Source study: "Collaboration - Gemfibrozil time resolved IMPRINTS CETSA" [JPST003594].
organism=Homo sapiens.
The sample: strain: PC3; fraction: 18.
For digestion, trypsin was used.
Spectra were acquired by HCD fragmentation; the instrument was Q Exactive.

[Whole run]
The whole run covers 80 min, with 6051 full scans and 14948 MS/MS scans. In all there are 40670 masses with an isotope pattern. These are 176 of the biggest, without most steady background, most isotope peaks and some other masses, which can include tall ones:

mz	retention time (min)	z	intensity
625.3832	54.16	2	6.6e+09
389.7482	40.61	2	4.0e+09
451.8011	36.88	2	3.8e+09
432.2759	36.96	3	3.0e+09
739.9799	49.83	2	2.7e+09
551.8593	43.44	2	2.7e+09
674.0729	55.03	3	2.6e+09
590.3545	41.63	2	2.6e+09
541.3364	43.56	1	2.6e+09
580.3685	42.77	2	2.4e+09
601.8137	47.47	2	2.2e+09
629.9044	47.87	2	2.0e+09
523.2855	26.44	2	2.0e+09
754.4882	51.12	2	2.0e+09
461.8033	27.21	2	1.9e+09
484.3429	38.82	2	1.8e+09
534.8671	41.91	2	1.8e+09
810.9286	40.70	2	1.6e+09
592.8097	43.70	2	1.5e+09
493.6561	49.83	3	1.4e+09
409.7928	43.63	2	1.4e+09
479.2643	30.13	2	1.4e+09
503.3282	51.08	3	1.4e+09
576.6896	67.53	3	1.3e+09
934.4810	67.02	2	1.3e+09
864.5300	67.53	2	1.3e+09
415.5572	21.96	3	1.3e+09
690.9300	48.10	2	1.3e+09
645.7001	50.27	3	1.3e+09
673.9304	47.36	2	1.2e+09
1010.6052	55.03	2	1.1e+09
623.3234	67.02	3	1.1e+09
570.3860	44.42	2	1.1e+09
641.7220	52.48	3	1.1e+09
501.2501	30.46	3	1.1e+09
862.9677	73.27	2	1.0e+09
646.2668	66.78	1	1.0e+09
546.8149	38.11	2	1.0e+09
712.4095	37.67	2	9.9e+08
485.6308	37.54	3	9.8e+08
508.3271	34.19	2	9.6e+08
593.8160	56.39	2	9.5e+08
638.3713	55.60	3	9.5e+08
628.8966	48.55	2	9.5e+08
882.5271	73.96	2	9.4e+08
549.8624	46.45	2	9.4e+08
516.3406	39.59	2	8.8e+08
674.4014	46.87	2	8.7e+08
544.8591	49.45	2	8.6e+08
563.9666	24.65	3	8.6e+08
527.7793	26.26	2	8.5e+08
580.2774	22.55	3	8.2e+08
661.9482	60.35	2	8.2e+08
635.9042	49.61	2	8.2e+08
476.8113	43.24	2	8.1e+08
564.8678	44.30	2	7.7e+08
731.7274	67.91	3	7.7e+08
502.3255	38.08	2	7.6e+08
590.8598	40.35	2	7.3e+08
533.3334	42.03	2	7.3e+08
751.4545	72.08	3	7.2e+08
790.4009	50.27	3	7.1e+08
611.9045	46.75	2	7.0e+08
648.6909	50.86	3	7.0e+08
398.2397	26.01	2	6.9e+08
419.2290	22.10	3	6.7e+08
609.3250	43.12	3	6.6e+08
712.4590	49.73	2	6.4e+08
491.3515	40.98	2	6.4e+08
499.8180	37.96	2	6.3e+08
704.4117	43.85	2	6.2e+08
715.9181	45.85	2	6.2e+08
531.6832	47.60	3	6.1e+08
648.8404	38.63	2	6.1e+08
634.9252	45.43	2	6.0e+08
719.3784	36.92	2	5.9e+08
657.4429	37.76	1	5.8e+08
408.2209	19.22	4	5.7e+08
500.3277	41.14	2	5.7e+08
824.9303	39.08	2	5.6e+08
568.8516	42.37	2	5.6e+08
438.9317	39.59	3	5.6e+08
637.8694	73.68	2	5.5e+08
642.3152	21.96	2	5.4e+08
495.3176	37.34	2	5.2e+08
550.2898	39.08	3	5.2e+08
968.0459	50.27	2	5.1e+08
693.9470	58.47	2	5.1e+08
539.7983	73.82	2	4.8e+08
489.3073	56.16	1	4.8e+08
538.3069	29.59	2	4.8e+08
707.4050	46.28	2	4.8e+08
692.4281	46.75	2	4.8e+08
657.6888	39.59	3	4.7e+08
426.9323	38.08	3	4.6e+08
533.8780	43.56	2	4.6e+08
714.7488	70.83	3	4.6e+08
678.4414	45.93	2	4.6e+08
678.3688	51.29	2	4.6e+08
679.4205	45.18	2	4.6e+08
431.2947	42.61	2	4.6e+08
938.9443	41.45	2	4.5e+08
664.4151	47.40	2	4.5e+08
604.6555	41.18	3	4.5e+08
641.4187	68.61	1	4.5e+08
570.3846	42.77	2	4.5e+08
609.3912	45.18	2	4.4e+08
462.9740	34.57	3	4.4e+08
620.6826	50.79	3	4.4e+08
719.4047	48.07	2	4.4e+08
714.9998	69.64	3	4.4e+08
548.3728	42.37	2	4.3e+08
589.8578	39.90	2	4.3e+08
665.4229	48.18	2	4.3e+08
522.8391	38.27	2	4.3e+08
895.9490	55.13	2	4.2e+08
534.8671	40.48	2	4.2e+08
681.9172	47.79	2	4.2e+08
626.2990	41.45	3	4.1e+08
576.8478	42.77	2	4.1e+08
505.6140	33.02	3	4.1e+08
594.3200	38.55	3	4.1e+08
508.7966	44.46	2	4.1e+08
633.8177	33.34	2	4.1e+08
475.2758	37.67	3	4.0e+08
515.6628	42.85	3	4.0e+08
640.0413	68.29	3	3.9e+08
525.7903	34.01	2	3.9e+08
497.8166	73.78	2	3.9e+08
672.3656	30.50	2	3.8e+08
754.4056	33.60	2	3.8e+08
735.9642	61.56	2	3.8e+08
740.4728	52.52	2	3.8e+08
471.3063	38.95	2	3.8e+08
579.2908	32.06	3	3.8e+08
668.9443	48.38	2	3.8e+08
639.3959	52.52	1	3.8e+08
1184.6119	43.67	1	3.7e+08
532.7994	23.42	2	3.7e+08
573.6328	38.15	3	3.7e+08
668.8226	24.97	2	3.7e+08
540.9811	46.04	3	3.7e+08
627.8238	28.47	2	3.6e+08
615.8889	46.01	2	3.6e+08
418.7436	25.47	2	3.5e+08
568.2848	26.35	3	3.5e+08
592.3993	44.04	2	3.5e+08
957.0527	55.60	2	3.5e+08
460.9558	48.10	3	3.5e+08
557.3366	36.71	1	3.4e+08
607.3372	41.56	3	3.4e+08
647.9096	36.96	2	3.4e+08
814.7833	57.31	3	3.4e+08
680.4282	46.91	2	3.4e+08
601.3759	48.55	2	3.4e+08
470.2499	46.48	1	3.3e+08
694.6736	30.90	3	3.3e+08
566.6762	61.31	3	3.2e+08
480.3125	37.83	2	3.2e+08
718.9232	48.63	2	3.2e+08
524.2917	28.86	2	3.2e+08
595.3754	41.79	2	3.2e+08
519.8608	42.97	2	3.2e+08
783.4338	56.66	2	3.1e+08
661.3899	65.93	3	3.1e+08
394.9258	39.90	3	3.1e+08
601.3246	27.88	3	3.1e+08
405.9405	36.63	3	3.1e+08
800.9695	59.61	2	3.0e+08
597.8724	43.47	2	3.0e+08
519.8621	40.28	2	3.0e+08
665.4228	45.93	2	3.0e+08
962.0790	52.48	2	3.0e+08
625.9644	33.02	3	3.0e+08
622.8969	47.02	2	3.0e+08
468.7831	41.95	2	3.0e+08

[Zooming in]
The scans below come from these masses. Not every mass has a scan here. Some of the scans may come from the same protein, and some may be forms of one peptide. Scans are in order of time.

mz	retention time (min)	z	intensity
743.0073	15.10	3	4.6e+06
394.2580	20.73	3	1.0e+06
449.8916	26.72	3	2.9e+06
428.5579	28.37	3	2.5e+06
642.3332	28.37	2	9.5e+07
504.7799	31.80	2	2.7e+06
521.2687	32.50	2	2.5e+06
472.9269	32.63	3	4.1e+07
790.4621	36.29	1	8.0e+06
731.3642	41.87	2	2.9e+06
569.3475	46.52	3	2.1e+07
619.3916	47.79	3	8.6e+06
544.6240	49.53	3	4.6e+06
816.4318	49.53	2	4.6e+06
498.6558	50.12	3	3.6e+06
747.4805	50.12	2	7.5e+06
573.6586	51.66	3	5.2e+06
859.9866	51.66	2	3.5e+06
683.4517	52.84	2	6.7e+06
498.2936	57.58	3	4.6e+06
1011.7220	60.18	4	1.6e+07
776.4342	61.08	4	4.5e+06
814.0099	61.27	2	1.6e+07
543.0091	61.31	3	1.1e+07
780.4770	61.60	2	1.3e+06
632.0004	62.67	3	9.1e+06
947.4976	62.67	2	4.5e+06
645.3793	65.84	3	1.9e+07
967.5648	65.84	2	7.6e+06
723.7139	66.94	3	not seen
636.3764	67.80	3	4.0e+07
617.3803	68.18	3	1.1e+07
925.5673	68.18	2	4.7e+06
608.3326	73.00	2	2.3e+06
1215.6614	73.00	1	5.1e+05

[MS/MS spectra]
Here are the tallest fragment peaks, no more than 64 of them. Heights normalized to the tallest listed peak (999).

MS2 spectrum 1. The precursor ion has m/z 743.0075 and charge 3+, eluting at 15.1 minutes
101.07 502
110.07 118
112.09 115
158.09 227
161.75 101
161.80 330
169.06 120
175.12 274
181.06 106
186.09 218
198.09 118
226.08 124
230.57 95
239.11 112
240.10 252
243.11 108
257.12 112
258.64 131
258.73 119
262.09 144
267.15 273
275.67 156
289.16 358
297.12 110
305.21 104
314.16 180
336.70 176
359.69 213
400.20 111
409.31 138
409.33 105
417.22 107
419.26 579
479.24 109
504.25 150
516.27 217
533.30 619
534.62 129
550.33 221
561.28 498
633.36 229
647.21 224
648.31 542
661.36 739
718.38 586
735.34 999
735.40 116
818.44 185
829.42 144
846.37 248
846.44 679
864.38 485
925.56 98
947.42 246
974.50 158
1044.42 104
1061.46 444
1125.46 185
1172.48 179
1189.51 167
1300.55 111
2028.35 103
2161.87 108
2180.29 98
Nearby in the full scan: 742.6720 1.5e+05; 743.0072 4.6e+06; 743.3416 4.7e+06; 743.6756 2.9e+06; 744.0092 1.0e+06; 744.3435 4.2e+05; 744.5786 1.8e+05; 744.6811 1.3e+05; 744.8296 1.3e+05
Fragment ions: [(735.34, "y8"), (661.36, "b3"), (846.44, "b5"), (533.30, "b2"), (718.38, "b4"), (419.26, "b1"), (648.31, "y7"), (101.07, "immonium Q"), (561.28, "y6"), (864.38, "y9"), (1061.46, "y11-CH4SO"), (289.16, "y3"), (175.12, "y1"), (846.37, "y9-H2O"), (947.42, "y10-CH4SO"), (633.36, "a3"), (158.09, "y1-NH3"), (186.09, "internal QG"), (516.27, "b2-NH3"), (818.44, "a5"), (1125.46, "y11"), (1189.51, "y12-CH4SO"), (974.50, "b6"), (504.25, "y5"), (262.09, "internal NM[+15.9949]"), (829.42, "b5-NH3"), (112.09, "immonium R-NH3"), (257.12, "internal QQ"), (400.20, "y4-NH3"), (243.11, "internal NQ"), (417.22, "y4"), (305.21, "tag ion")]
Top hit: [+304.2071]-NNQGQQQNM[+15.9949]ESSGSQGGR, secure
Protein: TATA-binding protein-associated factor 2N (TAF15, Q92804)

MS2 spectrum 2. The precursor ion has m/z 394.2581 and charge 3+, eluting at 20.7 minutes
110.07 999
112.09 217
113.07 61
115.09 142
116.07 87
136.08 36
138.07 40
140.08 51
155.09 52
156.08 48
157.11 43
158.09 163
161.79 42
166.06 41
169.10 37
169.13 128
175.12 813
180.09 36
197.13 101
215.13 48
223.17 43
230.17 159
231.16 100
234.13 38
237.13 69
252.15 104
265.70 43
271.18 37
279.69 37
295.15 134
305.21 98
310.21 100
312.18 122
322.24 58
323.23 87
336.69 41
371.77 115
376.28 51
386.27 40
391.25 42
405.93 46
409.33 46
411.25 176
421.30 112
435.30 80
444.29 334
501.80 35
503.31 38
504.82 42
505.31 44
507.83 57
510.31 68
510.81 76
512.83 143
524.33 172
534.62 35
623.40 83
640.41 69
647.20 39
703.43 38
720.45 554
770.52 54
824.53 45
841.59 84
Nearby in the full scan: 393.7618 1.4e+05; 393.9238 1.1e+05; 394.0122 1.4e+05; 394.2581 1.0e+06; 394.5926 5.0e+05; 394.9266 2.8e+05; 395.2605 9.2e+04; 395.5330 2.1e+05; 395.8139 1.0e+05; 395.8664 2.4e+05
Fragment ions: [(110.07, "immonium H"), (175.12, "y1"), (720.45, "y6"), (112.09, "immonium R-NH3"), (411.25, "y3"), (524.33, "y4"), (158.09, "y1-NH3"), (295.15, "y2-NH3"), (169.13, "internal PV-CO"), (312.18, "y2"), (197.13, "internal PV"), (231.16, "b1++"), (310.21, "internal PVI"), (305.21, "tag ion"), (623.40, "y5"), (435.30, "b5++"), (237.13, "internal VH"), (640.41, "b3-NH3"), (770.52, "b4"), (157.11, "y1-H2O"), (703.43, "y6-NH3"), (271.18, "b2-NH3++")]
Top hit: [+304.2071]-RPVIVHR, secure
Protein: Threonine--tRNA ligase 1, cytoplasmic (TARS1, P26639)

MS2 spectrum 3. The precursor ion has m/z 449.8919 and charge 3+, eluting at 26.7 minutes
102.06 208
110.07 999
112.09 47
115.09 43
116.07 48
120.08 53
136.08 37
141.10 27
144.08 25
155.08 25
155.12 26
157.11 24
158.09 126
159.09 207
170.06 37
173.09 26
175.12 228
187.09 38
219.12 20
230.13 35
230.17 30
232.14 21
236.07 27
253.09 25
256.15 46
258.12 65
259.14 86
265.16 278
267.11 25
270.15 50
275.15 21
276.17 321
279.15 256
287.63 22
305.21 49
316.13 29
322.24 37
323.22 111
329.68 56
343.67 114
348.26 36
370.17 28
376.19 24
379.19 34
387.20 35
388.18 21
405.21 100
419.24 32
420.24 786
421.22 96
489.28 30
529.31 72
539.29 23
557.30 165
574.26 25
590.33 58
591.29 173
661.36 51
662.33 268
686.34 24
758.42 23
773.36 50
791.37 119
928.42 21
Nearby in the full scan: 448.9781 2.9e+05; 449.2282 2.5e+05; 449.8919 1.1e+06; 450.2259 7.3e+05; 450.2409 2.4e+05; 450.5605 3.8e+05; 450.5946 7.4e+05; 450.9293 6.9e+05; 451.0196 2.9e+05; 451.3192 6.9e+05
Fragment ions: [(110.07, "immonium H"), (420.24, "b1"), (276.17, "y2"), (662.33, "y5"), (279.15, "b2++"), (175.12, "y1"), (102.06, "immonium E"), (159.09, "immonium W"), (591.29, "y4"), (557.30, "b2"), (158.09, "y1-NH3"), (791.37, "y6"), (343.67, "b3++"), (405.21, "y3"), (259.14, "y2-NH3"), (529.31, "a2"), (258.12, "internal AW"), (773.36, "y6-H2O"), (270.15, "b2-H2O++"), (305.21, "tag ion"), (112.09, "immonium R-NH3"), (387.20, "y3-H2O"), (230.13, "internal AW-CO"), (379.19, "b4++"), (316.13, "internal WE"), (267.11, "internal HE"), (574.26, "y4-NH3"), (686.34, "b3"), (157.11, "y1-H2O"), (539.29, "b2-H2O"), (287.63, "y4-NH3++"), (388.18, "y3-NH3"), (928.42, "y7")]
Top hit: [+304.2071]-DHEAWETR, secure
Protein: Tubulin-specific chaperone D (TBCD, Q9BTW9)

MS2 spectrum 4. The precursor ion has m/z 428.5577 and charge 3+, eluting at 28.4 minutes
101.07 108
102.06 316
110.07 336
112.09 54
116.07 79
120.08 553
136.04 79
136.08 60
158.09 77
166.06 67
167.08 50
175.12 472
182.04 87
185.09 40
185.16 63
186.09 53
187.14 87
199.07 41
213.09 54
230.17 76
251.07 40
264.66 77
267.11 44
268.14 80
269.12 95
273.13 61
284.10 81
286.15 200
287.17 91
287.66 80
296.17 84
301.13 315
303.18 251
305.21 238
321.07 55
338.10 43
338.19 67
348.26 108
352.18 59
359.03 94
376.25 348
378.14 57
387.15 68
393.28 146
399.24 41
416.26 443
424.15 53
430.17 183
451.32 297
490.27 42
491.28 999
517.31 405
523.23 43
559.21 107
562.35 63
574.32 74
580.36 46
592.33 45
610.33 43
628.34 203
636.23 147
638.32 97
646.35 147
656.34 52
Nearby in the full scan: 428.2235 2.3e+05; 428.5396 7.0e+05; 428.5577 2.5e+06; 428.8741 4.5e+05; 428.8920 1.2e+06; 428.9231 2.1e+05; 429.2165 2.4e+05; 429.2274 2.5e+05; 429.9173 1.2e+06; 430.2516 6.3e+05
Fragment ions: [(491.28, "b2"), (175.12, "y1"), (416.26, "y3"), (517.31, "y4"), (376.25, "b1"), (102.06, "immonium E"), (303.18, "y2"), (305.21, "tag ion"), (628.34, "y5-H2O"), (286.15, "y2-NH3"), (646.35, "y5"), (348.26, "a1"), (101.07, "immonium Q"), (638.32, "b3"), (158.09, "y1-NH3"), (574.32, "b3-CH4SO"), (112.09, "immonium R-NH3"), (399.24, "y3-NH3")]
Top hit: [+304.2071]-ADM[+15.9949]ETLQR, secure
Protein: Threonine--tRNA ligase 1, cytoplasmic (TARS1, P26639)

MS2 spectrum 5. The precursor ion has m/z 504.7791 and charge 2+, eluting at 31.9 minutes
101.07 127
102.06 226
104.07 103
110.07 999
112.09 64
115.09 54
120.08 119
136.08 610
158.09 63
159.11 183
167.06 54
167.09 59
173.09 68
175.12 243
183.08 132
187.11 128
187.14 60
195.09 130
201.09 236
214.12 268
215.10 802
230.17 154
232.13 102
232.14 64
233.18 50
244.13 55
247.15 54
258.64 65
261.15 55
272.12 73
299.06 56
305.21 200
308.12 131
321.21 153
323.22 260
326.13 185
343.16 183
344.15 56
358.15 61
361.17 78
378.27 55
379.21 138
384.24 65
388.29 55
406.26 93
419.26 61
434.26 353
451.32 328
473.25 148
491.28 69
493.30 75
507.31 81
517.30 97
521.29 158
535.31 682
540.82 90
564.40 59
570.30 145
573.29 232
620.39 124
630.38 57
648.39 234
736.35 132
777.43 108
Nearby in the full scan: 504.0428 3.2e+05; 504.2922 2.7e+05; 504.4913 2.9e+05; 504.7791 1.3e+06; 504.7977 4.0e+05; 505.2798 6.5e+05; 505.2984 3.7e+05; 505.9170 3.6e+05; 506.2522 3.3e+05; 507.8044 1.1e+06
Fragment ions: no assignments
Top hit: unassigned

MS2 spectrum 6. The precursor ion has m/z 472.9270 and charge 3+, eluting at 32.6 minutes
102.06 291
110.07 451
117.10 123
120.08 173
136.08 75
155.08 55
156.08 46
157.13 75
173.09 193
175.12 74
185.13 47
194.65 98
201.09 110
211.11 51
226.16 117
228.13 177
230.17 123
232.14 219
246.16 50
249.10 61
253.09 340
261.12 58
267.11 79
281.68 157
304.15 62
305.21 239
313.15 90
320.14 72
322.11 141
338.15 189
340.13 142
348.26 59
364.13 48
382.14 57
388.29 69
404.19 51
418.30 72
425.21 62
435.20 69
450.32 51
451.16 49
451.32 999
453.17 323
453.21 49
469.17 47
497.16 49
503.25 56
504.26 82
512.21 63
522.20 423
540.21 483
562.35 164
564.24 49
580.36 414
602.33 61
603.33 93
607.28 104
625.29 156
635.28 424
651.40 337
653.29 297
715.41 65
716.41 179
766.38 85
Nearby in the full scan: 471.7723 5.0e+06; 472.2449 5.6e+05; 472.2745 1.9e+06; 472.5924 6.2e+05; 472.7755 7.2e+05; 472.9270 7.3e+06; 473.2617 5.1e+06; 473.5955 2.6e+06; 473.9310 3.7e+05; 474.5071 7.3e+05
Fragment ions: [(451.32, "y1"), (540.21, "b5"), (110.07, "immonium H"), (635.28, "b6-H2O"), (522.20, "b5-H2O"), (580.36, "y2"), (253.09, "internal HD"), (651.40, "y3"), (453.17, "b4"), (653.29, "b6"), (102.06, "immonium E"), (305.21, "tag ion"), (173.09, "a2"), (338.15, "b3"), (562.35, "y2-H2O"), (281.68, "y2-H2O++"), (625.29, "a6"), (340.13, "internal HDS"), (322.11, "internal HDS-H2O"), (226.16, "y1++"), (201.09, "b2"), (766.38, "b7"), (267.11, "internal EH"), (157.13, "internal LA-CO"), (320.14, "b3-H2O"), (512.21, "a5"), (249.10, "internal EH-H2O"), (382.14, "internal EHD"), (453.21, "internal HDSI"), (364.13, "internal EHD-H2O"), (185.13, "internal LA"), (469.17, "internal EHDS")]
Top hit: AEHDSILAEK[+304.2071], secure
Protein: Threonine--tRNA ligase 1, cytoplasmic (TARS1, P26639)

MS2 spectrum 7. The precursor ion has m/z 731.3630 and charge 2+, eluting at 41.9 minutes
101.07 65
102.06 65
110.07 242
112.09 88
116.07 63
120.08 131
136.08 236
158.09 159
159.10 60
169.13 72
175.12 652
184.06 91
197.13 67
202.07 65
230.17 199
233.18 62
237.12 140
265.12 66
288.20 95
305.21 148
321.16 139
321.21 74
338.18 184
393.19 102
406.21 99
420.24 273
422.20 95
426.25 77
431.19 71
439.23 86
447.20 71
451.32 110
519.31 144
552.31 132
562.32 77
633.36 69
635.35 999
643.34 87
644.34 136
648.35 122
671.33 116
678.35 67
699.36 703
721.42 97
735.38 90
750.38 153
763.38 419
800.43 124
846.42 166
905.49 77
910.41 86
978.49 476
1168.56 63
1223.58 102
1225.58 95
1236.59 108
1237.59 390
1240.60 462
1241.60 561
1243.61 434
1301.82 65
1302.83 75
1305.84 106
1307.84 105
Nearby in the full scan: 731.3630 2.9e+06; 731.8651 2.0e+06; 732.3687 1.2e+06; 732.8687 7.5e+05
Fragment ions: [(635.35, "y5-CH4SO"), (699.36, "prec-CH4SO++"), (175.12, "y1"), (978.49, "y8-CH4SO"), (763.38, "b4"), (420.24, "b1"), (136.08, "immonium Y"), (338.18, "y2"), (846.42, "b5-CH4SO"), (158.09, "y1-NH3"), (750.38, "y6-CH4SO"), (305.21, "tag ion"), (519.31, "b2"), (321.16, "y2-NH3"), (552.31, "y4"), (648.35, "b3"), (422.20, "y3-NH3"), (735.38, "a4"), (112.09, "immonium R-NH3"), (439.23, "y3"), (910.41, "b5"), (102.06, "immonium E")]
Top hit: [+304.2071]-DVEDM[+15.9949]ITYR, secure
Protein: Fucose-1-phosphate guanylyltransferase (FPGT, O14772)

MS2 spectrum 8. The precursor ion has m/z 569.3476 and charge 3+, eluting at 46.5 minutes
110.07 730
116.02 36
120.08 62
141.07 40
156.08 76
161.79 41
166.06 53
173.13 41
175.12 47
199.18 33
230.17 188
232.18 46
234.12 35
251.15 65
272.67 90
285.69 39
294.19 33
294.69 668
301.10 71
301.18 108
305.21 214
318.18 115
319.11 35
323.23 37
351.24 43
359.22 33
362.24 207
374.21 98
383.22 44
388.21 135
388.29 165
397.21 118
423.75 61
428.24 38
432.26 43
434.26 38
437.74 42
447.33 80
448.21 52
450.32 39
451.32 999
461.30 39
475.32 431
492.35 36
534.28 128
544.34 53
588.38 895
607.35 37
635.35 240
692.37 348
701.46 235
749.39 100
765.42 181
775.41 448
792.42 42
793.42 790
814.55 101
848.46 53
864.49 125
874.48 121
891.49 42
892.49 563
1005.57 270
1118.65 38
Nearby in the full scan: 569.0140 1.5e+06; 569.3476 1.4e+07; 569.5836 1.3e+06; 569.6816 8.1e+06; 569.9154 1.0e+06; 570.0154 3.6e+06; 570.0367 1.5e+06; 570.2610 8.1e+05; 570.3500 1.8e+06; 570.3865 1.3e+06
Fragment ions: [(451.32, "y1"), (588.38, "y2"), (793.42, "b5"), (110.07, "immonium H"), (294.69, "y2++"), (892.49, "b6"), (775.41, "b5-H2O"), (475.32, "b2"), (692.37, "b4"), (1005.57, "b7"), (635.35, "b3"), (701.46, "y3"), (305.21, "tag ion"), (362.24, "b1"), (765.42, "a5"), (864.49, "a6"), (874.48, "b6-H2O"), (814.55, "y4"), (447.33, "a2"), (301.10, "internal C[+57.0215]GT-H2O"), (251.15, "internal IH"), (351.24, "y3++"), (1118.65, "b8"), (607.35, "a3"), (319.11, "internal C[+57.0215]GT")]
Top hit: [+304.2071]-GLC[+57.0215]GTVLIHK[+304.2071], secure
Protein: Triokinase/FMN cyclase (TKFC, Q3LXA3)

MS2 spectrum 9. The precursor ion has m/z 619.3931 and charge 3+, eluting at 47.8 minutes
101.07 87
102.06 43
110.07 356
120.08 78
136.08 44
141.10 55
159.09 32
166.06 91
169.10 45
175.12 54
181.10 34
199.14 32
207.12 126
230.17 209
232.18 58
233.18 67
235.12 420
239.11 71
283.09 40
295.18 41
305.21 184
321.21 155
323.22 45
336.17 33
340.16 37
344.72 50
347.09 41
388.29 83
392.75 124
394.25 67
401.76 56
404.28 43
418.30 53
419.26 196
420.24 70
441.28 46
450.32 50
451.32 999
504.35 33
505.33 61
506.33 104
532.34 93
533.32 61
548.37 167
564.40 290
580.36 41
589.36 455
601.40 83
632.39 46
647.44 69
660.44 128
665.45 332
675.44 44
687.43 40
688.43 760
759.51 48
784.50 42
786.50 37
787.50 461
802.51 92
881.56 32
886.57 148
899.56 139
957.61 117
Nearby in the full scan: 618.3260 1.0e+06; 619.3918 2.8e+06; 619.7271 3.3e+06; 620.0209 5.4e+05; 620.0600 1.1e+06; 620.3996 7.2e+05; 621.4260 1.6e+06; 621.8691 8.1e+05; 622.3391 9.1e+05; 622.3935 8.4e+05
Fragment ions: [(451.32, "y1"), (688.43, "b4"), (787.50, "b5"), (589.36, "b3"), (235.12, "internal PH"), (110.07, "immonium H"), (665.45, "y3"), (564.40, "y2"), (419.26, "b1"), (305.21, "tag ion"), (886.57, "b6"), (899.56, "y5"), (660.44, "a4"), (207.12, "internal PH-CO"), (392.75, "y4-H2O++"), (957.61, "b7"), (532.34, "b2"), (802.51, "y4"), (239.11, "internal HT"), (647.44, "y3-H2O"), (401.76, "y4++"), (141.10, "internal AP-CO"), (759.51, "a5"), (441.28, "y5-H2O++"), (169.10, "internal AP"), (784.50, "y4-H2O"), (504.35, "a2"), (336.17, "internal PHT"), (881.56, "y5-H2O"), (199.14, "internal VV")]
Top hit: [+304.2071]-NLGVVVAPHTLK[+304.2071], secure
Protein: Large ribosomal subunit protein bL9m (MRPL9, Q9BYD2)

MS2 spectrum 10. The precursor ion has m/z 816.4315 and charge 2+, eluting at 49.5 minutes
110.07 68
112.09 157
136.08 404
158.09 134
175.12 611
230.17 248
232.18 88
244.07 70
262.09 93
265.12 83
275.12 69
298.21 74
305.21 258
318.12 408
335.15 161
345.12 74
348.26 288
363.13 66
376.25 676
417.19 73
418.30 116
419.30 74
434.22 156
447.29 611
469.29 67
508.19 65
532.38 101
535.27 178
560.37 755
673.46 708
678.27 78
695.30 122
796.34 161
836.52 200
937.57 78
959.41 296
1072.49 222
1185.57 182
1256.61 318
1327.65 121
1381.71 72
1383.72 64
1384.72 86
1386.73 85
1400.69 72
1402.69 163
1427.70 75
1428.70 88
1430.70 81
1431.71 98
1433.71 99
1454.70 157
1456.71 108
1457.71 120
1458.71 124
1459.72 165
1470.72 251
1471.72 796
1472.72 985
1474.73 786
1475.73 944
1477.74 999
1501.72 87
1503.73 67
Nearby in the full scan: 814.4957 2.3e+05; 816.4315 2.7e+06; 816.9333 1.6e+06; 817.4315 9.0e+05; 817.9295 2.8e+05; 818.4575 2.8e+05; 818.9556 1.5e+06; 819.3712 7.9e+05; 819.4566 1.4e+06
Fragment ions: [(560.37, "b3"), (673.46, "b4"), (376.25, "b1"), (175.12, "y1"), (447.29, "b2"), (318.12, "y2-NH3"), (136.08, "immonium Y"), (1256.61, "y10"), (959.41, "y7"), (348.26, "a1"), (305.21, "tag ion"), (1072.49, "y8"), (836.52, "b5"), (1185.57, "y9"), (535.27, "y4"), (335.15, "y2"), (796.34, "y6"), (112.09, "immonium R-NH3"), (434.22, "y3"), (158.09, "y1-NH3"), (695.30, "y5"), (532.38, "a3"), (262.09, "internal TC[+57.0215]"), (265.12, "internal YT"), (678.27, "y5-NH3"), (937.57, "b6"), (345.12, "internal TC[+57.0215]T-H2O"), (419.30, "a2"), (298.21, "internal ALI"), (417.19, "y3-NH3"), (244.07, "internal TC[+57.0215]-H2O"), (363.13, "internal TC[+57.0215]T")]
Top hit: [+304.2071]-AALIYTC[+57.0215]TVC[+57.0215]R, secure
Protein: Zinc finger protein 706 (ZNF706, Q9Y5V0)

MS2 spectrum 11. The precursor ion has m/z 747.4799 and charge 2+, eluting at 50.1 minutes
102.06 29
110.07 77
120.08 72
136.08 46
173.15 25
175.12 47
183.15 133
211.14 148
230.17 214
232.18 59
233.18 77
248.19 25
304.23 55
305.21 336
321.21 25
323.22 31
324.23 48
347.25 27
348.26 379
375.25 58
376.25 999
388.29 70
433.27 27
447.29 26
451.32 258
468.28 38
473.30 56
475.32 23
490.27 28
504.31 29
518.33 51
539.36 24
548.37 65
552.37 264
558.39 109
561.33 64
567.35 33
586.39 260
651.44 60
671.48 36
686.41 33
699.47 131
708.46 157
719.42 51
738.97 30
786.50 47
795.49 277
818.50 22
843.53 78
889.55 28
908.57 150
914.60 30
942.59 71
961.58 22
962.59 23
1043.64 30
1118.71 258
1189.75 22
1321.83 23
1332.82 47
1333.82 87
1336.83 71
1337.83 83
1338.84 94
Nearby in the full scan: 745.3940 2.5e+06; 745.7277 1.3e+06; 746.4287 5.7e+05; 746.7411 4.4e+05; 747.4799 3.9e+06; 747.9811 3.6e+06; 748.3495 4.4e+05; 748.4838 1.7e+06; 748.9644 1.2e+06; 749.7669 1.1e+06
Fragment ions: [(376.25, "b1"), (348.26, "a1"), (305.21, "tag ion"), (795.49, "y5"), (552.37, "y2"), (586.39, "b3"), (1118.71, "y8"), (451.32, "y1"), (708.46, "y4"), (908.57, "y6"), (211.14, "internal PI"), (183.15, "internal PI-CO"), (699.47, "b4"), (558.39, "a3"), (843.53, "b6"), (942.59, "b7"), (651.44, "y3"), (473.30, "b2"), (324.23, "internal PII"), (786.50, "b5"), (468.28, "internal PIISG"), (671.48, "a4"), (567.35, "internal PIISGV"), (914.60, "a7"), (738.97, "prec-NH3++"), (1043.64, "b8")]
Top hit: [+304.2071]-APIISGVTK[+304.2071], secure
Protein: Tubulin polymerization-promoting protein (TPPP, O94811)

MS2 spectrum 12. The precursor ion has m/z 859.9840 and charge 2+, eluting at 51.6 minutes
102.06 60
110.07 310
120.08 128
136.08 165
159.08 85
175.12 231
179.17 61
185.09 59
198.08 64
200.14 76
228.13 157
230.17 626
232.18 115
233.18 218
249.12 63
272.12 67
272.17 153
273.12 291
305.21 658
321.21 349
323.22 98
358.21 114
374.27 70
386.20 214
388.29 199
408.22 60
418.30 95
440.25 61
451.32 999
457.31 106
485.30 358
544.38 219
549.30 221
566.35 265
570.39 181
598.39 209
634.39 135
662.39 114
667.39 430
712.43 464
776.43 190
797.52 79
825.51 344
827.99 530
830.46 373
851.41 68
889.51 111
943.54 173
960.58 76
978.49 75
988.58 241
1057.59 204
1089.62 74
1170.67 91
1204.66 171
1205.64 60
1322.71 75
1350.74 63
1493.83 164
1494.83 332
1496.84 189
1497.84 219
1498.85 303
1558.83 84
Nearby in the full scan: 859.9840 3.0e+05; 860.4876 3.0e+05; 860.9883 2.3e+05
Fragment ions: [(451.32, "y1"), (305.21, "tag ion"), (827.99, "prec-CH4SO++"), (712.43, "b4-CH4SO"), (667.39, "y3"), (830.46, "y4"), (485.30, "b2-CH4SO"), (825.51, "b5-CH4SO"), (566.35, "y2"), (988.58, "b6-CH4SO"), (549.30, "b2"), (598.39, "b3-CH4SO"), (1057.59, "y6"), (776.43, "b4"), (943.54, "y5"), (1204.66, "b8-CH4SO"), (136.08, "immonium Y"), (634.39, "a3"), (662.39, "b3"), (889.51, "b5"), (1170.67, "y7"), (374.27, "a1")]
Top hit: [+304.2071]-PM[+15.9949]INLYTDK[+304.2071], secure
Protein: TATA-binding protein-associated factor 2N (TAF15, Q92804)

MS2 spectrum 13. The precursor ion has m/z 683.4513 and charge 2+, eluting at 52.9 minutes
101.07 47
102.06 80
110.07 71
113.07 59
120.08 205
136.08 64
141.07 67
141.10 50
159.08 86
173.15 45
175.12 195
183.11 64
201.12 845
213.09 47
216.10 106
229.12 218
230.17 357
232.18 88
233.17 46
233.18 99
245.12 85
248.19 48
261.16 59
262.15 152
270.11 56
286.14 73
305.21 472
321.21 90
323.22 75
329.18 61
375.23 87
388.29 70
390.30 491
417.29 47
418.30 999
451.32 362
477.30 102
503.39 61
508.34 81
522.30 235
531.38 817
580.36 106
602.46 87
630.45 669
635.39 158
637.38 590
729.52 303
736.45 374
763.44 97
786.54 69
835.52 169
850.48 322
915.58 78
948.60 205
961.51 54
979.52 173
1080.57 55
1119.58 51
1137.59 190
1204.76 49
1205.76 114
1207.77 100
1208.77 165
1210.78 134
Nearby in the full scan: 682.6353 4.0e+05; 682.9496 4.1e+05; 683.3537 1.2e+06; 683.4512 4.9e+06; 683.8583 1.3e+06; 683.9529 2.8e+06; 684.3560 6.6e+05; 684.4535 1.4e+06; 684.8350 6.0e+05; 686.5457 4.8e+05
Fragment ions: [(418.30, "b1"), (531.38, "b2"), (630.45, "b3"), (637.38, "y3"), (390.30, "a1"), (305.21, "tag ion"), (736.45, "y4"), (451.32, "y1"), (729.52, "b4"), (948.60, "y6"), (835.52, "y5"), (580.36, "y2"), (602.46, "a3"), (102.06, "immonium E"), (915.58, "b6"), (286.14, "internal VGE"), (786.54, "b5"), (503.39, "a2")]
Top hit: [+304.2071]-ILVVGEK[+304.2071], secure
Protein: Threonine--tRNA ligase 1, cytoplasmic (TARS1, P26639) (or a close relative)

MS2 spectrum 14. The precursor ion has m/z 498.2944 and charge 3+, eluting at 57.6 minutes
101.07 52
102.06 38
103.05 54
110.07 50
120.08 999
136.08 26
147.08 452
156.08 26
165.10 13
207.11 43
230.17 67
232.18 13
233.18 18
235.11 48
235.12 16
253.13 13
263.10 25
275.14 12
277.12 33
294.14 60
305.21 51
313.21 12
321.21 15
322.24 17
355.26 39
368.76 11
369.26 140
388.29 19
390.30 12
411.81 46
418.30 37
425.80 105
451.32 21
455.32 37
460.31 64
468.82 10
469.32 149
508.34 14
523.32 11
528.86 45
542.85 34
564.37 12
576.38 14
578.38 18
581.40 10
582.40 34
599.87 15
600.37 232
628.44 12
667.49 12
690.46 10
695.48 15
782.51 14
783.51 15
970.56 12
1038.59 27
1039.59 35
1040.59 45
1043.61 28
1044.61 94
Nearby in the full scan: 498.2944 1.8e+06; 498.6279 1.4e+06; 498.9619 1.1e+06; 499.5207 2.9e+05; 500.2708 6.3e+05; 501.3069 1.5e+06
Fragment ions: [(120.08, "immonium F"), (147.08, "y1"), (600.37, "b5++"), (469.32, "b3++"), (369.26, "b1++"), (425.80, "b2++"), (460.31, "b3-H2O++"), (294.14, "y2"), (101.07, "immonium Q"), (305.21, "tag ion"), (235.11, "internal SF"), (207.11, "internal SF-CO"), (542.85, "b4++"), (277.12, "y2-NH3"), (263.10, "internal FD")]
Top hit: [+304.2071]-K[+304.2071]LSFDFQ, secure
Protein: Tryptophan--tRNA ligase, cytoplasmic (WARS1, P23381)

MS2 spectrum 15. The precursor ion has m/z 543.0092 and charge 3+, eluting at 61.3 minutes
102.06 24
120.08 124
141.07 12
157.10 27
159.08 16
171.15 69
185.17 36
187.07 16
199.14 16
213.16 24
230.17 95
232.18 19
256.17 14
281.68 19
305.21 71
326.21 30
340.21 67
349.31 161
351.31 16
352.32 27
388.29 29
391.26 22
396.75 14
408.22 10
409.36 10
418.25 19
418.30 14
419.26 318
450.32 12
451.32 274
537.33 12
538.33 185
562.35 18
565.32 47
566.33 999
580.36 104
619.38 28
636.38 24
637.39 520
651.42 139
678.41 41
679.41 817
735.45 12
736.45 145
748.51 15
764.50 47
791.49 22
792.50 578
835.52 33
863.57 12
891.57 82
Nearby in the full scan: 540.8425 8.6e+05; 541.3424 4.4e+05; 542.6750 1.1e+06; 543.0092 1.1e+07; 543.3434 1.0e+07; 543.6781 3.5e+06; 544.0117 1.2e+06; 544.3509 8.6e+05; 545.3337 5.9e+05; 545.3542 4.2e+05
Relative to scan 13, the neutral mass is about 261.12 Da heavier. Shared peaks include scan 13's y1, y2, y3, y4 and y5. Moved by the same mass: scan 13's b1 to 679.41 (b3 here), b2 to 792.50 (b4 here), b3 to 891.57 (b5 here).
Fragment ions: [(566.33, "b2"), (679.41, "b3"), (792.50, "b4"), (637.39, "y3"), (419.26, "b1"), (451.32, "y1"), (538.33, "a2"), (736.45, "y4"), (651.42, "a3"), (120.08, "immonium F"), (580.36, "y2"), (891.57, "b5"), (305.21, "tag ion"), (171.15, "internal VV-CO"), (764.50, "a4"), (185.17, "internal LV-CO"), (835.52, "y5"), (619.38, "y3-H2O"), (157.10, "internal VG"), (102.06, "immonium E"), (213.16, "internal LV"), (391.26, "a1"), (281.68, "y2-H2O++"), (562.35, "y2-H2O"), (159.08, "internal GE-CO"), (199.14, "internal VV"), (187.07, "internal GE"), (256.17, "internal VVG"), (537.33, "prec-NH3+++"), (863.57, "a5")]
Top hit: [+304.2071]-NFILVVGEK[+304.2071], secure
Protein: Threonine--tRNA ligase 1, cytoplasmic (TARS1, P26639) (or a close relative)

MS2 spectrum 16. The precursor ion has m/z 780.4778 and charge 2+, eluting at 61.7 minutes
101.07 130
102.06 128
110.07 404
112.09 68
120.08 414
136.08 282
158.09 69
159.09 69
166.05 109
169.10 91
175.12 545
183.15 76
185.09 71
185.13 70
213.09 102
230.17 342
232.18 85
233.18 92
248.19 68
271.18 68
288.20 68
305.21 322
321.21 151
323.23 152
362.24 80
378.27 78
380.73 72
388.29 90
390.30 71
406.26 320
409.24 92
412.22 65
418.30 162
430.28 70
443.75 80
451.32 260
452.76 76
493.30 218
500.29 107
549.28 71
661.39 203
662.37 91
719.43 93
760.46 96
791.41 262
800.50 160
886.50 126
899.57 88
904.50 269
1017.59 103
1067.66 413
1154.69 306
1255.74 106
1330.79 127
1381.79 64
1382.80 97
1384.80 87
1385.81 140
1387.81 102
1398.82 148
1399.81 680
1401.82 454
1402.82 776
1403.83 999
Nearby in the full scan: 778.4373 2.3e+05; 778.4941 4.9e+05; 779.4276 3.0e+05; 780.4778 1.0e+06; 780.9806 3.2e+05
Fragment ions: [(175.12, "y1"), (1067.66, "y11"), (305.21, "tag ion"), (406.26, "b1"), (1154.69, "y12"), (904.50, "b7"), (493.30, "b2"), (661.39, "b4"), (800.50, "y8"), (886.50, "b7-H2O"), (1017.59, "b8"), (760.46, "b5"), (899.57, "y9"), (378.27, "a1"), (430.28, "y4"), (158.09, "y1-NH3"), (271.18, "y2-NH3"), (288.20, "y2"), (112.09, "immonium R-NH3"), (412.22, "internal PAVGS")]
Top hit: [+304.2071]-TSPAVGSILAAIR, secure
Protein: Triokinase/FMN cyclase (TKFC, Q3LXA3)

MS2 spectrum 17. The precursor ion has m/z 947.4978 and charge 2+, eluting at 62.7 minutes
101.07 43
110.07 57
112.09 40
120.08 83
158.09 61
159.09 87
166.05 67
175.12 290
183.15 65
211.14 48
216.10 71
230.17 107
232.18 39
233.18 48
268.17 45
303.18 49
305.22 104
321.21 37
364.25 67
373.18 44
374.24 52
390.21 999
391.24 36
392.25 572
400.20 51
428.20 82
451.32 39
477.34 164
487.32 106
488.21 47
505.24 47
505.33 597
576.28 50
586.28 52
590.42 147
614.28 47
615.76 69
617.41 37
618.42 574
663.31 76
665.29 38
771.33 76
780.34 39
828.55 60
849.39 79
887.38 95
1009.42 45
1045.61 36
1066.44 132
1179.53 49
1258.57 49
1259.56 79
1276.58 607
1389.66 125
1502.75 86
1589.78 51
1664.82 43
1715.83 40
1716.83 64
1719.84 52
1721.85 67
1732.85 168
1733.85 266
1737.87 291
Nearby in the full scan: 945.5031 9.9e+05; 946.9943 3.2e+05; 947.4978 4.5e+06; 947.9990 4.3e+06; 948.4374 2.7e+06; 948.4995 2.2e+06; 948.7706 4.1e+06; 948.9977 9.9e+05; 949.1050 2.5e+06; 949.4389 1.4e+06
Fragment ions: [(390.21, "y3"), (1276.58, "y11"), (505.33, "b2"), (618.42, "b3"), (392.25, "b1"), (175.12, "y1"), (477.34, "a2"), (590.42, "a3"), (1066.44, "y9"), (1389.66, "y12"), (487.32, "b2-H2O"), (305.22, "tag ion"), (159.09, "immonium W"), (1502.75, "y13"), (428.20, "internal PLGC[+57.0215]"), (1259.56, "y11-NH3"), (849.39, "y7"), (663.31, "y6"), (216.10, "internal SQ"), (364.25, "a1"), (183.15, "internal LP-CO"), (158.09, "y1-NH3"), (828.55, "b5"), (576.28, "y5"), (303.18, "y2"), (1258.57, "y11-H2O"), (1179.53, "y10"), (211.14, "internal LP"), (488.21, "y4-NH3"), (505.24, "y4"), (614.28, "internal PLGC[+57.0215]W"), (268.17, "internal PLG"), (1009.42, "y8"), (373.18, "y3-NH3"), (101.07, "immonium Q"), (112.09, "immonium R-NH3"), (1045.61, "b7")]
Top hit: [+304.2071]-SLLPLGC[+57.0215]WSADSQR, secure
Protein: Acylamino-acid-releasing enzyme (APEH, P13798)

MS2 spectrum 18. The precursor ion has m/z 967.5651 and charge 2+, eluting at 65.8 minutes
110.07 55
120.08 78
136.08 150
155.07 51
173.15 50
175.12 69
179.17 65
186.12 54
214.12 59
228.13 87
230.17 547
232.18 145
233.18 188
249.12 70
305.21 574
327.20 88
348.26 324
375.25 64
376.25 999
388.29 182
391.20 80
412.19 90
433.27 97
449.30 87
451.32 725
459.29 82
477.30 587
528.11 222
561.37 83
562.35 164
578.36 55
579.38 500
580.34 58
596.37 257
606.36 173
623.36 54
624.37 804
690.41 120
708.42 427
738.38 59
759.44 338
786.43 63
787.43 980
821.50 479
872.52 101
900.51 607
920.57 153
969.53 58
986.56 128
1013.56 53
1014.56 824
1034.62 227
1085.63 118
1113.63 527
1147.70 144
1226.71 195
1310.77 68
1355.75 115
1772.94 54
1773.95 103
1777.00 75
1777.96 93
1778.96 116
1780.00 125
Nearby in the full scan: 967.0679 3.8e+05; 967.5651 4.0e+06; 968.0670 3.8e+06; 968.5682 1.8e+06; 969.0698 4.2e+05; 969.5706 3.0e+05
Fragment ions: [(376.25, "b1"), (787.43, "b4"), (1014.56, "b6"), (624.37, "b3"), (451.32, "y1"), (900.51, "b5"), (477.30, "b2"), (305.21, "tag ion"), (1113.63, "b7"), (579.38, "y2"), (821.50, "y4"), (708.42, "y3"), (759.44, "a4"), (348.26, "a1"), (596.37, "a3"), (1034.62, "y6"), (1226.71, "b8"), (606.36, "b3-H2O"), (562.35, "y2-NH3"), (920.57, "y5"), (136.08, "immonium Y"), (1147.70, "y7"), (986.56, "a6"), (690.41, "y3-H2O"), (1085.63, "a7"), (1355.75, "b9"), (872.52, "a5"), (412.19, "internal TFY"), (327.20, "internal LNV"), (449.30, "a2"), (228.13, "internal LN"), (561.37, "y2-H2O"), (459.29, "b2-H2O"), (391.20, "internal YLN"), (120.08, "immonium F"), (249.12, "internal TF"), (1310.77, "y8"), (214.12, "internal NV"), (186.12, "internal NV-CO")]
Top hit: [+304.2071]-ATFYLNVLEQK[+304.2071], secure
Protein: Coatomer subunit gamma-1 (COPG1, Q9Y678)

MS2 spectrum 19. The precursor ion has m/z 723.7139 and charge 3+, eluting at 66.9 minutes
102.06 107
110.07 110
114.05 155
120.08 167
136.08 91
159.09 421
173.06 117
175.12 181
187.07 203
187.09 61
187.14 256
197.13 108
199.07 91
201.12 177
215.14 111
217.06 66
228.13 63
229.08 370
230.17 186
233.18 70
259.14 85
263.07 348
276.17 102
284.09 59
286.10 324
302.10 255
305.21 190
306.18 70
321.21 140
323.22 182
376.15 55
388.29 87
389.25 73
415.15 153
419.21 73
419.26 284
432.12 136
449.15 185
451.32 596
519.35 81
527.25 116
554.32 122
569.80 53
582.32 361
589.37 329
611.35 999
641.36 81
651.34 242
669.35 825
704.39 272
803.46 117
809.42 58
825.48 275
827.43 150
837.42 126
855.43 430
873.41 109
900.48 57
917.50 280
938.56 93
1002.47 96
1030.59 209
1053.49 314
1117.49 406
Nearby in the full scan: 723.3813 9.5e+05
Fragment ions: [(611.35, "y2"), (669.35, "b3"), (451.32, "y1"), (855.43, "b4"), (159.09, "immonium W"), (1117.49, "b6"), (582.32, "b2"), (263.07, "internal M[+15.9949]D"), (1053.49, "b6-CH4SO"), (419.26, "b1"), (825.48, "y4"), (187.14, "internal IT-CO"), (651.34, "b3-H2O"), (305.21, "tag ion"), (449.15, "internal WM[+15.9949]D"), (827.43, "a4"), (837.42, "b4-H2O"), (554.32, "a2"), (215.14, "internal IT"), (197.13, "internal IT-H2O"), (1002.47, "b5"), (938.56, "y5"), (136.08, "immonium Y"), (641.36, "a3"), (306.18, "y2++"), (376.15, "internal M[+15.9949]DI")]
Top hit: [+304.2071]-NYSWM[+15.9949]DIITIC[+57.0215]K[+304.2071] selected as M+1, probable
Protein: Acireductone dioxygenase (ADI1, Q9BV57)

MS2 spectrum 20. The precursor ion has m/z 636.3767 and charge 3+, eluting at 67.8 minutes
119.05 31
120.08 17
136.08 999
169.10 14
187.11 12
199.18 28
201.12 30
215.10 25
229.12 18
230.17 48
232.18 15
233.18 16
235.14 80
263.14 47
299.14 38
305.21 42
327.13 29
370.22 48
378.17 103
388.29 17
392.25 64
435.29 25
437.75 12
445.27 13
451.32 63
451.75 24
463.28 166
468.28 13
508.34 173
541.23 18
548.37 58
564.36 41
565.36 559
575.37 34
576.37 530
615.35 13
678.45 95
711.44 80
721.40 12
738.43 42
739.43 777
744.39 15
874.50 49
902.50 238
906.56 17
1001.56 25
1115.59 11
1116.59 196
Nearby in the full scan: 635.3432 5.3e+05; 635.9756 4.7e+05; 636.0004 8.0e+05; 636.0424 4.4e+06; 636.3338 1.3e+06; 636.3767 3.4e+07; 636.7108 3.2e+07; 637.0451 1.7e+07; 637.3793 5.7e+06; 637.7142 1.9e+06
Fragment ions: [(136.08, "immonium Y"), (739.43, "b4"), (565.36, "y3"), (576.37, "b3"), (902.50, "b5"), (1116.59, "b7"), (508.34, "y2"), (463.28, "b2"), (378.17, "internal YVD"), (678.45, "y4"), (235.14, "internal YV-CO"), (711.44, "a4"), (392.25, "b1"), (451.32, "y1"), (548.37, "a3"), (874.50, "a5"), (263.14, "internal YV"), (305.21, "tag ion"), (299.14, "internal YY-CO"), (201.12, "internal DL-CO"), (327.13, "internal YY"), (215.10, "internal VD"), (1001.56, "b6"), (435.29, "a2"), (229.12, "internal DL"), (541.23, "internal YYVD"), (906.56, "y6"), (445.27, "b2-H2O"), (187.11, "internal VD-CO")]
Top hit: [+304.2071]-SALYYVDLIGGK[+304.2071], secure
Protein: Acylamino-acid-releasing enzyme (APEH, P13798)

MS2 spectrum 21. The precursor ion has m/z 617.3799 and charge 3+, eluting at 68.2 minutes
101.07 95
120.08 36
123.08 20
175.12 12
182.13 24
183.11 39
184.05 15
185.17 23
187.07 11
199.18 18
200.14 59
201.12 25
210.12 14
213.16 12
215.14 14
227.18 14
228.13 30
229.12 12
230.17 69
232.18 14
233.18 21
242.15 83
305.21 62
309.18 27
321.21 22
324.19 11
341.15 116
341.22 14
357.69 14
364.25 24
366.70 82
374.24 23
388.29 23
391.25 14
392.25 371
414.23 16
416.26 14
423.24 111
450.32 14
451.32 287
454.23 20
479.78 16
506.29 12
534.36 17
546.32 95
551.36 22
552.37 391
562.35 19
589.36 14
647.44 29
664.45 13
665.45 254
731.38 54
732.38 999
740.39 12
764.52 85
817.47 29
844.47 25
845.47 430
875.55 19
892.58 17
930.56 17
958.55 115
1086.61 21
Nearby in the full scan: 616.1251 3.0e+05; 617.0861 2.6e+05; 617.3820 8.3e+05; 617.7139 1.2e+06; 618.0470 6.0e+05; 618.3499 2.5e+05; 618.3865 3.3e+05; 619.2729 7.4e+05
Fragment ions: [(732.38, "b5"), (845.47, "b6"), (552.37, "y2"), (392.25, "b1"), (451.32, "y1"), (665.45, "y3"), (341.15, "internal PGAD"), (958.55, "b7"), (101.07, "immonium Q"), (546.32, "b3"), (764.52, "y4"), (242.15, "internal LQ"), (305.21, "tag ion"), (200.14, "internal QV-CO"), (228.13, "internal QV"), (817.47, "a6"), (647.44, "y3-H2O"), (201.12, "internal DL-CO"), (364.25, "a1"), (185.17, "internal VL-CO"), (551.36, "y7-NH3++"), (1086.61, "b8"), (454.23, "internal PGADL"), (875.55, "y5-NH3"), (199.18, "internal LL-CO"), (534.36, "y2-H2O"), (892.58, "y5"), (930.56, "a7"), (341.22, "internal LQV"), (227.18, "internal LL"), (215.14, "internal LT"), (213.16, "internal VL"), (229.12, "internal DL"), (187.07, "internal AD")]
Top hit: [+304.2071]-SPGADLLQVLTK[+304.2071], secure
Protein: Triokinase/FMN cyclase (TKFC, Q3LXA3)

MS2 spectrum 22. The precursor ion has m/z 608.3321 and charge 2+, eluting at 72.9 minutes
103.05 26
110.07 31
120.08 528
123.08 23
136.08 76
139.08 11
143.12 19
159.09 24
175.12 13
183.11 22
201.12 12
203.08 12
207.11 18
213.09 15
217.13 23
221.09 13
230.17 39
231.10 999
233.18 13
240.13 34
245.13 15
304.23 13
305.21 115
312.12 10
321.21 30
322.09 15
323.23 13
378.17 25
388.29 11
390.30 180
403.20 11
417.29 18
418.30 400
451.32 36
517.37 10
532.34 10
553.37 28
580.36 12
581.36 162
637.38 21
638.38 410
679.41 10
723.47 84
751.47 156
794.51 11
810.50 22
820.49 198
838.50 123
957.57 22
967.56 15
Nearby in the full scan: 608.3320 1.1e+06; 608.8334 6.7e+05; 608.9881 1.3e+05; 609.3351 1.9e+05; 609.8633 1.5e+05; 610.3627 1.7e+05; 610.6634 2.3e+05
Fragment ions: [(231.10, "y2"), (120.08, "immonium F"), (638.38, "b3"), (418.30, "b1"), (820.49, "b5-H2O"), (390.30, "a1"), (581.36, "b2"), (751.47, "b4"), (838.50, "b5"), (305.21, "tag ion"), (723.47, "a4"), (136.08, "immonium Y"), (553.37, "a2"), (378.17, "y3"), (217.13, "internal FP-CO"), (810.50, "a5"), (183.11, "internal IS-H2O"), (213.09, "y2-H2O"), (967.56, "b6-H2O"), (245.13, "internal FP"), (221.09, "internal YG"), (201.12, "internal IS")]
Top hit: [+304.2071]-IYGISFPD, secure
Protein: Threonine--tRNA ligase 1, cytoplasmic (TARS1, P26639) (or a close relative)

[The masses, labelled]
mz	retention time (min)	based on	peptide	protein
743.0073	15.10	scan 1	[+304.2071]-NNQGQQQNM[+15.9949]ESSGSQGGR	TAF15
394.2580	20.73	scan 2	[+304.2071]-RPVIVHR	TARS1
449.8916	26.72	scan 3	[+304.2071]-DHEAWETR	TBCD
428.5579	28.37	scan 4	[+304.2071]-ADM[+15.9949]ETLQR	TARS1
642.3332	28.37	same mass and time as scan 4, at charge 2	[+304.2071]-ADM[+15.9949]ETLQR	TARS1
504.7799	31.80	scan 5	unknown	-
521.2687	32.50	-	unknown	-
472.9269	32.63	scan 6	AEHDSILAEK[+304.2071]	TARS1
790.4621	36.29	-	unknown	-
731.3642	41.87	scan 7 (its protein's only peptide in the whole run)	[+304.2071]-DVEDM[+15.9949]ITYR	FPGT (rests on one peptide)
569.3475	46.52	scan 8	[+304.2071]-GLC[+57.0215]GTVLIHK[+304.2071]	TKFC
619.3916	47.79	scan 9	[+304.2071]-NLGVVVAPHTLK[+304.2071]	MRPL9
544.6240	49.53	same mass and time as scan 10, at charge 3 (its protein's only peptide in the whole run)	[+304.2071]-AALIYTC[+57.0215]TVC[+57.0215]R	ZNF706 (rests on one peptide)
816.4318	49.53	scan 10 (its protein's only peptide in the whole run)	[+304.2071]-AALIYTC[+57.0215]TVC[+57.0215]R	ZNF706 (rests on one peptide)
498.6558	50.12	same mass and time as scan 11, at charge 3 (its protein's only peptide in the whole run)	[+304.2071]-APIISGVTK[+304.2071]	TPPP (rests on one peptide)
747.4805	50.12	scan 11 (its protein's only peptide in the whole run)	[+304.2071]-APIISGVTK[+304.2071]	TPPP (rests on one peptide)
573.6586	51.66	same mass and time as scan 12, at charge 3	[+304.2071]-PM[+15.9949]INLYTDK[+304.2071]	TAF15
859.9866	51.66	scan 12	[+304.2071]-PM[+15.9949]INLYTDK[+304.2071]	TAF15
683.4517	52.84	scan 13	[+304.2071]-ILVVGEK[+304.2071]	TARS1 (or a close relative)
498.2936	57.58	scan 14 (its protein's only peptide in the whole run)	[+304.2071]-K[+304.2071]LSFDFQ	WARS1 (rests on one peptide)
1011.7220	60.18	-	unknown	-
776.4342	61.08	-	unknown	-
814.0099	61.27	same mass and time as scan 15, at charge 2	[+304.2071]-NFILVVGEK[+304.2071]	TARS1 (or a close relative)
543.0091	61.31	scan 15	[+304.2071]-NFILVVGEK[+304.2071]	TARS1 (or a close relative)
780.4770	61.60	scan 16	[+304.2071]-TSPAVGSILAAIR	TKFC
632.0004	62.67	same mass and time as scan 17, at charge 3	[+304.2071]-SLLPLGC[+57.0215]WSADSQR	APEH
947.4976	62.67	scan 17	[+304.2071]-SLLPLGC[+57.0215]WSADSQR	APEH
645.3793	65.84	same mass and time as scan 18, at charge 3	[+304.2071]-ATFYLNVLEQK[+304.2071]	COPG1
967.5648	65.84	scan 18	[+304.2071]-ATFYLNVLEQK[+304.2071]	COPG1
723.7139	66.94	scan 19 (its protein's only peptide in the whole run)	[+304.2071]-NYSWM[+15.9949]DIITIC[+57.0215]K[+304.2071] selected as M+1	ADI1 (rests on one peptide)
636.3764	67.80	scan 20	[+304.2071]-SALYYVDLIGGK[+304.2071]	APEH
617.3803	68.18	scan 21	[+304.2071]-SPGADLLQVLTK[+304.2071]	TKFC
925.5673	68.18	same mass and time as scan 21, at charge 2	[+304.2071]-SPGADLLQVLTK[+304.2071]	TKFC
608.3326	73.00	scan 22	[+304.2071]-IYGISFPD	TARS1 (or a close relative)
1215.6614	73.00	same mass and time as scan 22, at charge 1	[+304.2071]-IYGISFPD	TARS1 (or a close relative)

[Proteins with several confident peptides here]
- Scans 1 and 12: 2 peptides of TATA-binding protein-associated factor 2N (TAF15, Q92804). These scans cover residues 84-101 and 269-277 of its 592 residues.
- Scans 2, 4, 6, 13, 15 and 22: 6 peptides of Threonine--tRNA ligase 1, cytoplasmic (TARS1, P26639). These scans cover residues 66-75, 289-304, 585-591 and 671-679 of its 723 residues. 3 of the peptides could also come from a close relative.
- Scans 8, 16 and 21: 3 peptides of Triokinase/FMN cyclase (TKFC, Q3LXA3). These scans cover residues 82-94, 153-162 and 511-522 of its 575 residues.
- Scans 17 and 20: 2 peptides of Acylamino-acid-releasing enzyme (APEH, P13798). These scans cover residues 280-291 and 362-375 of its 732 residues.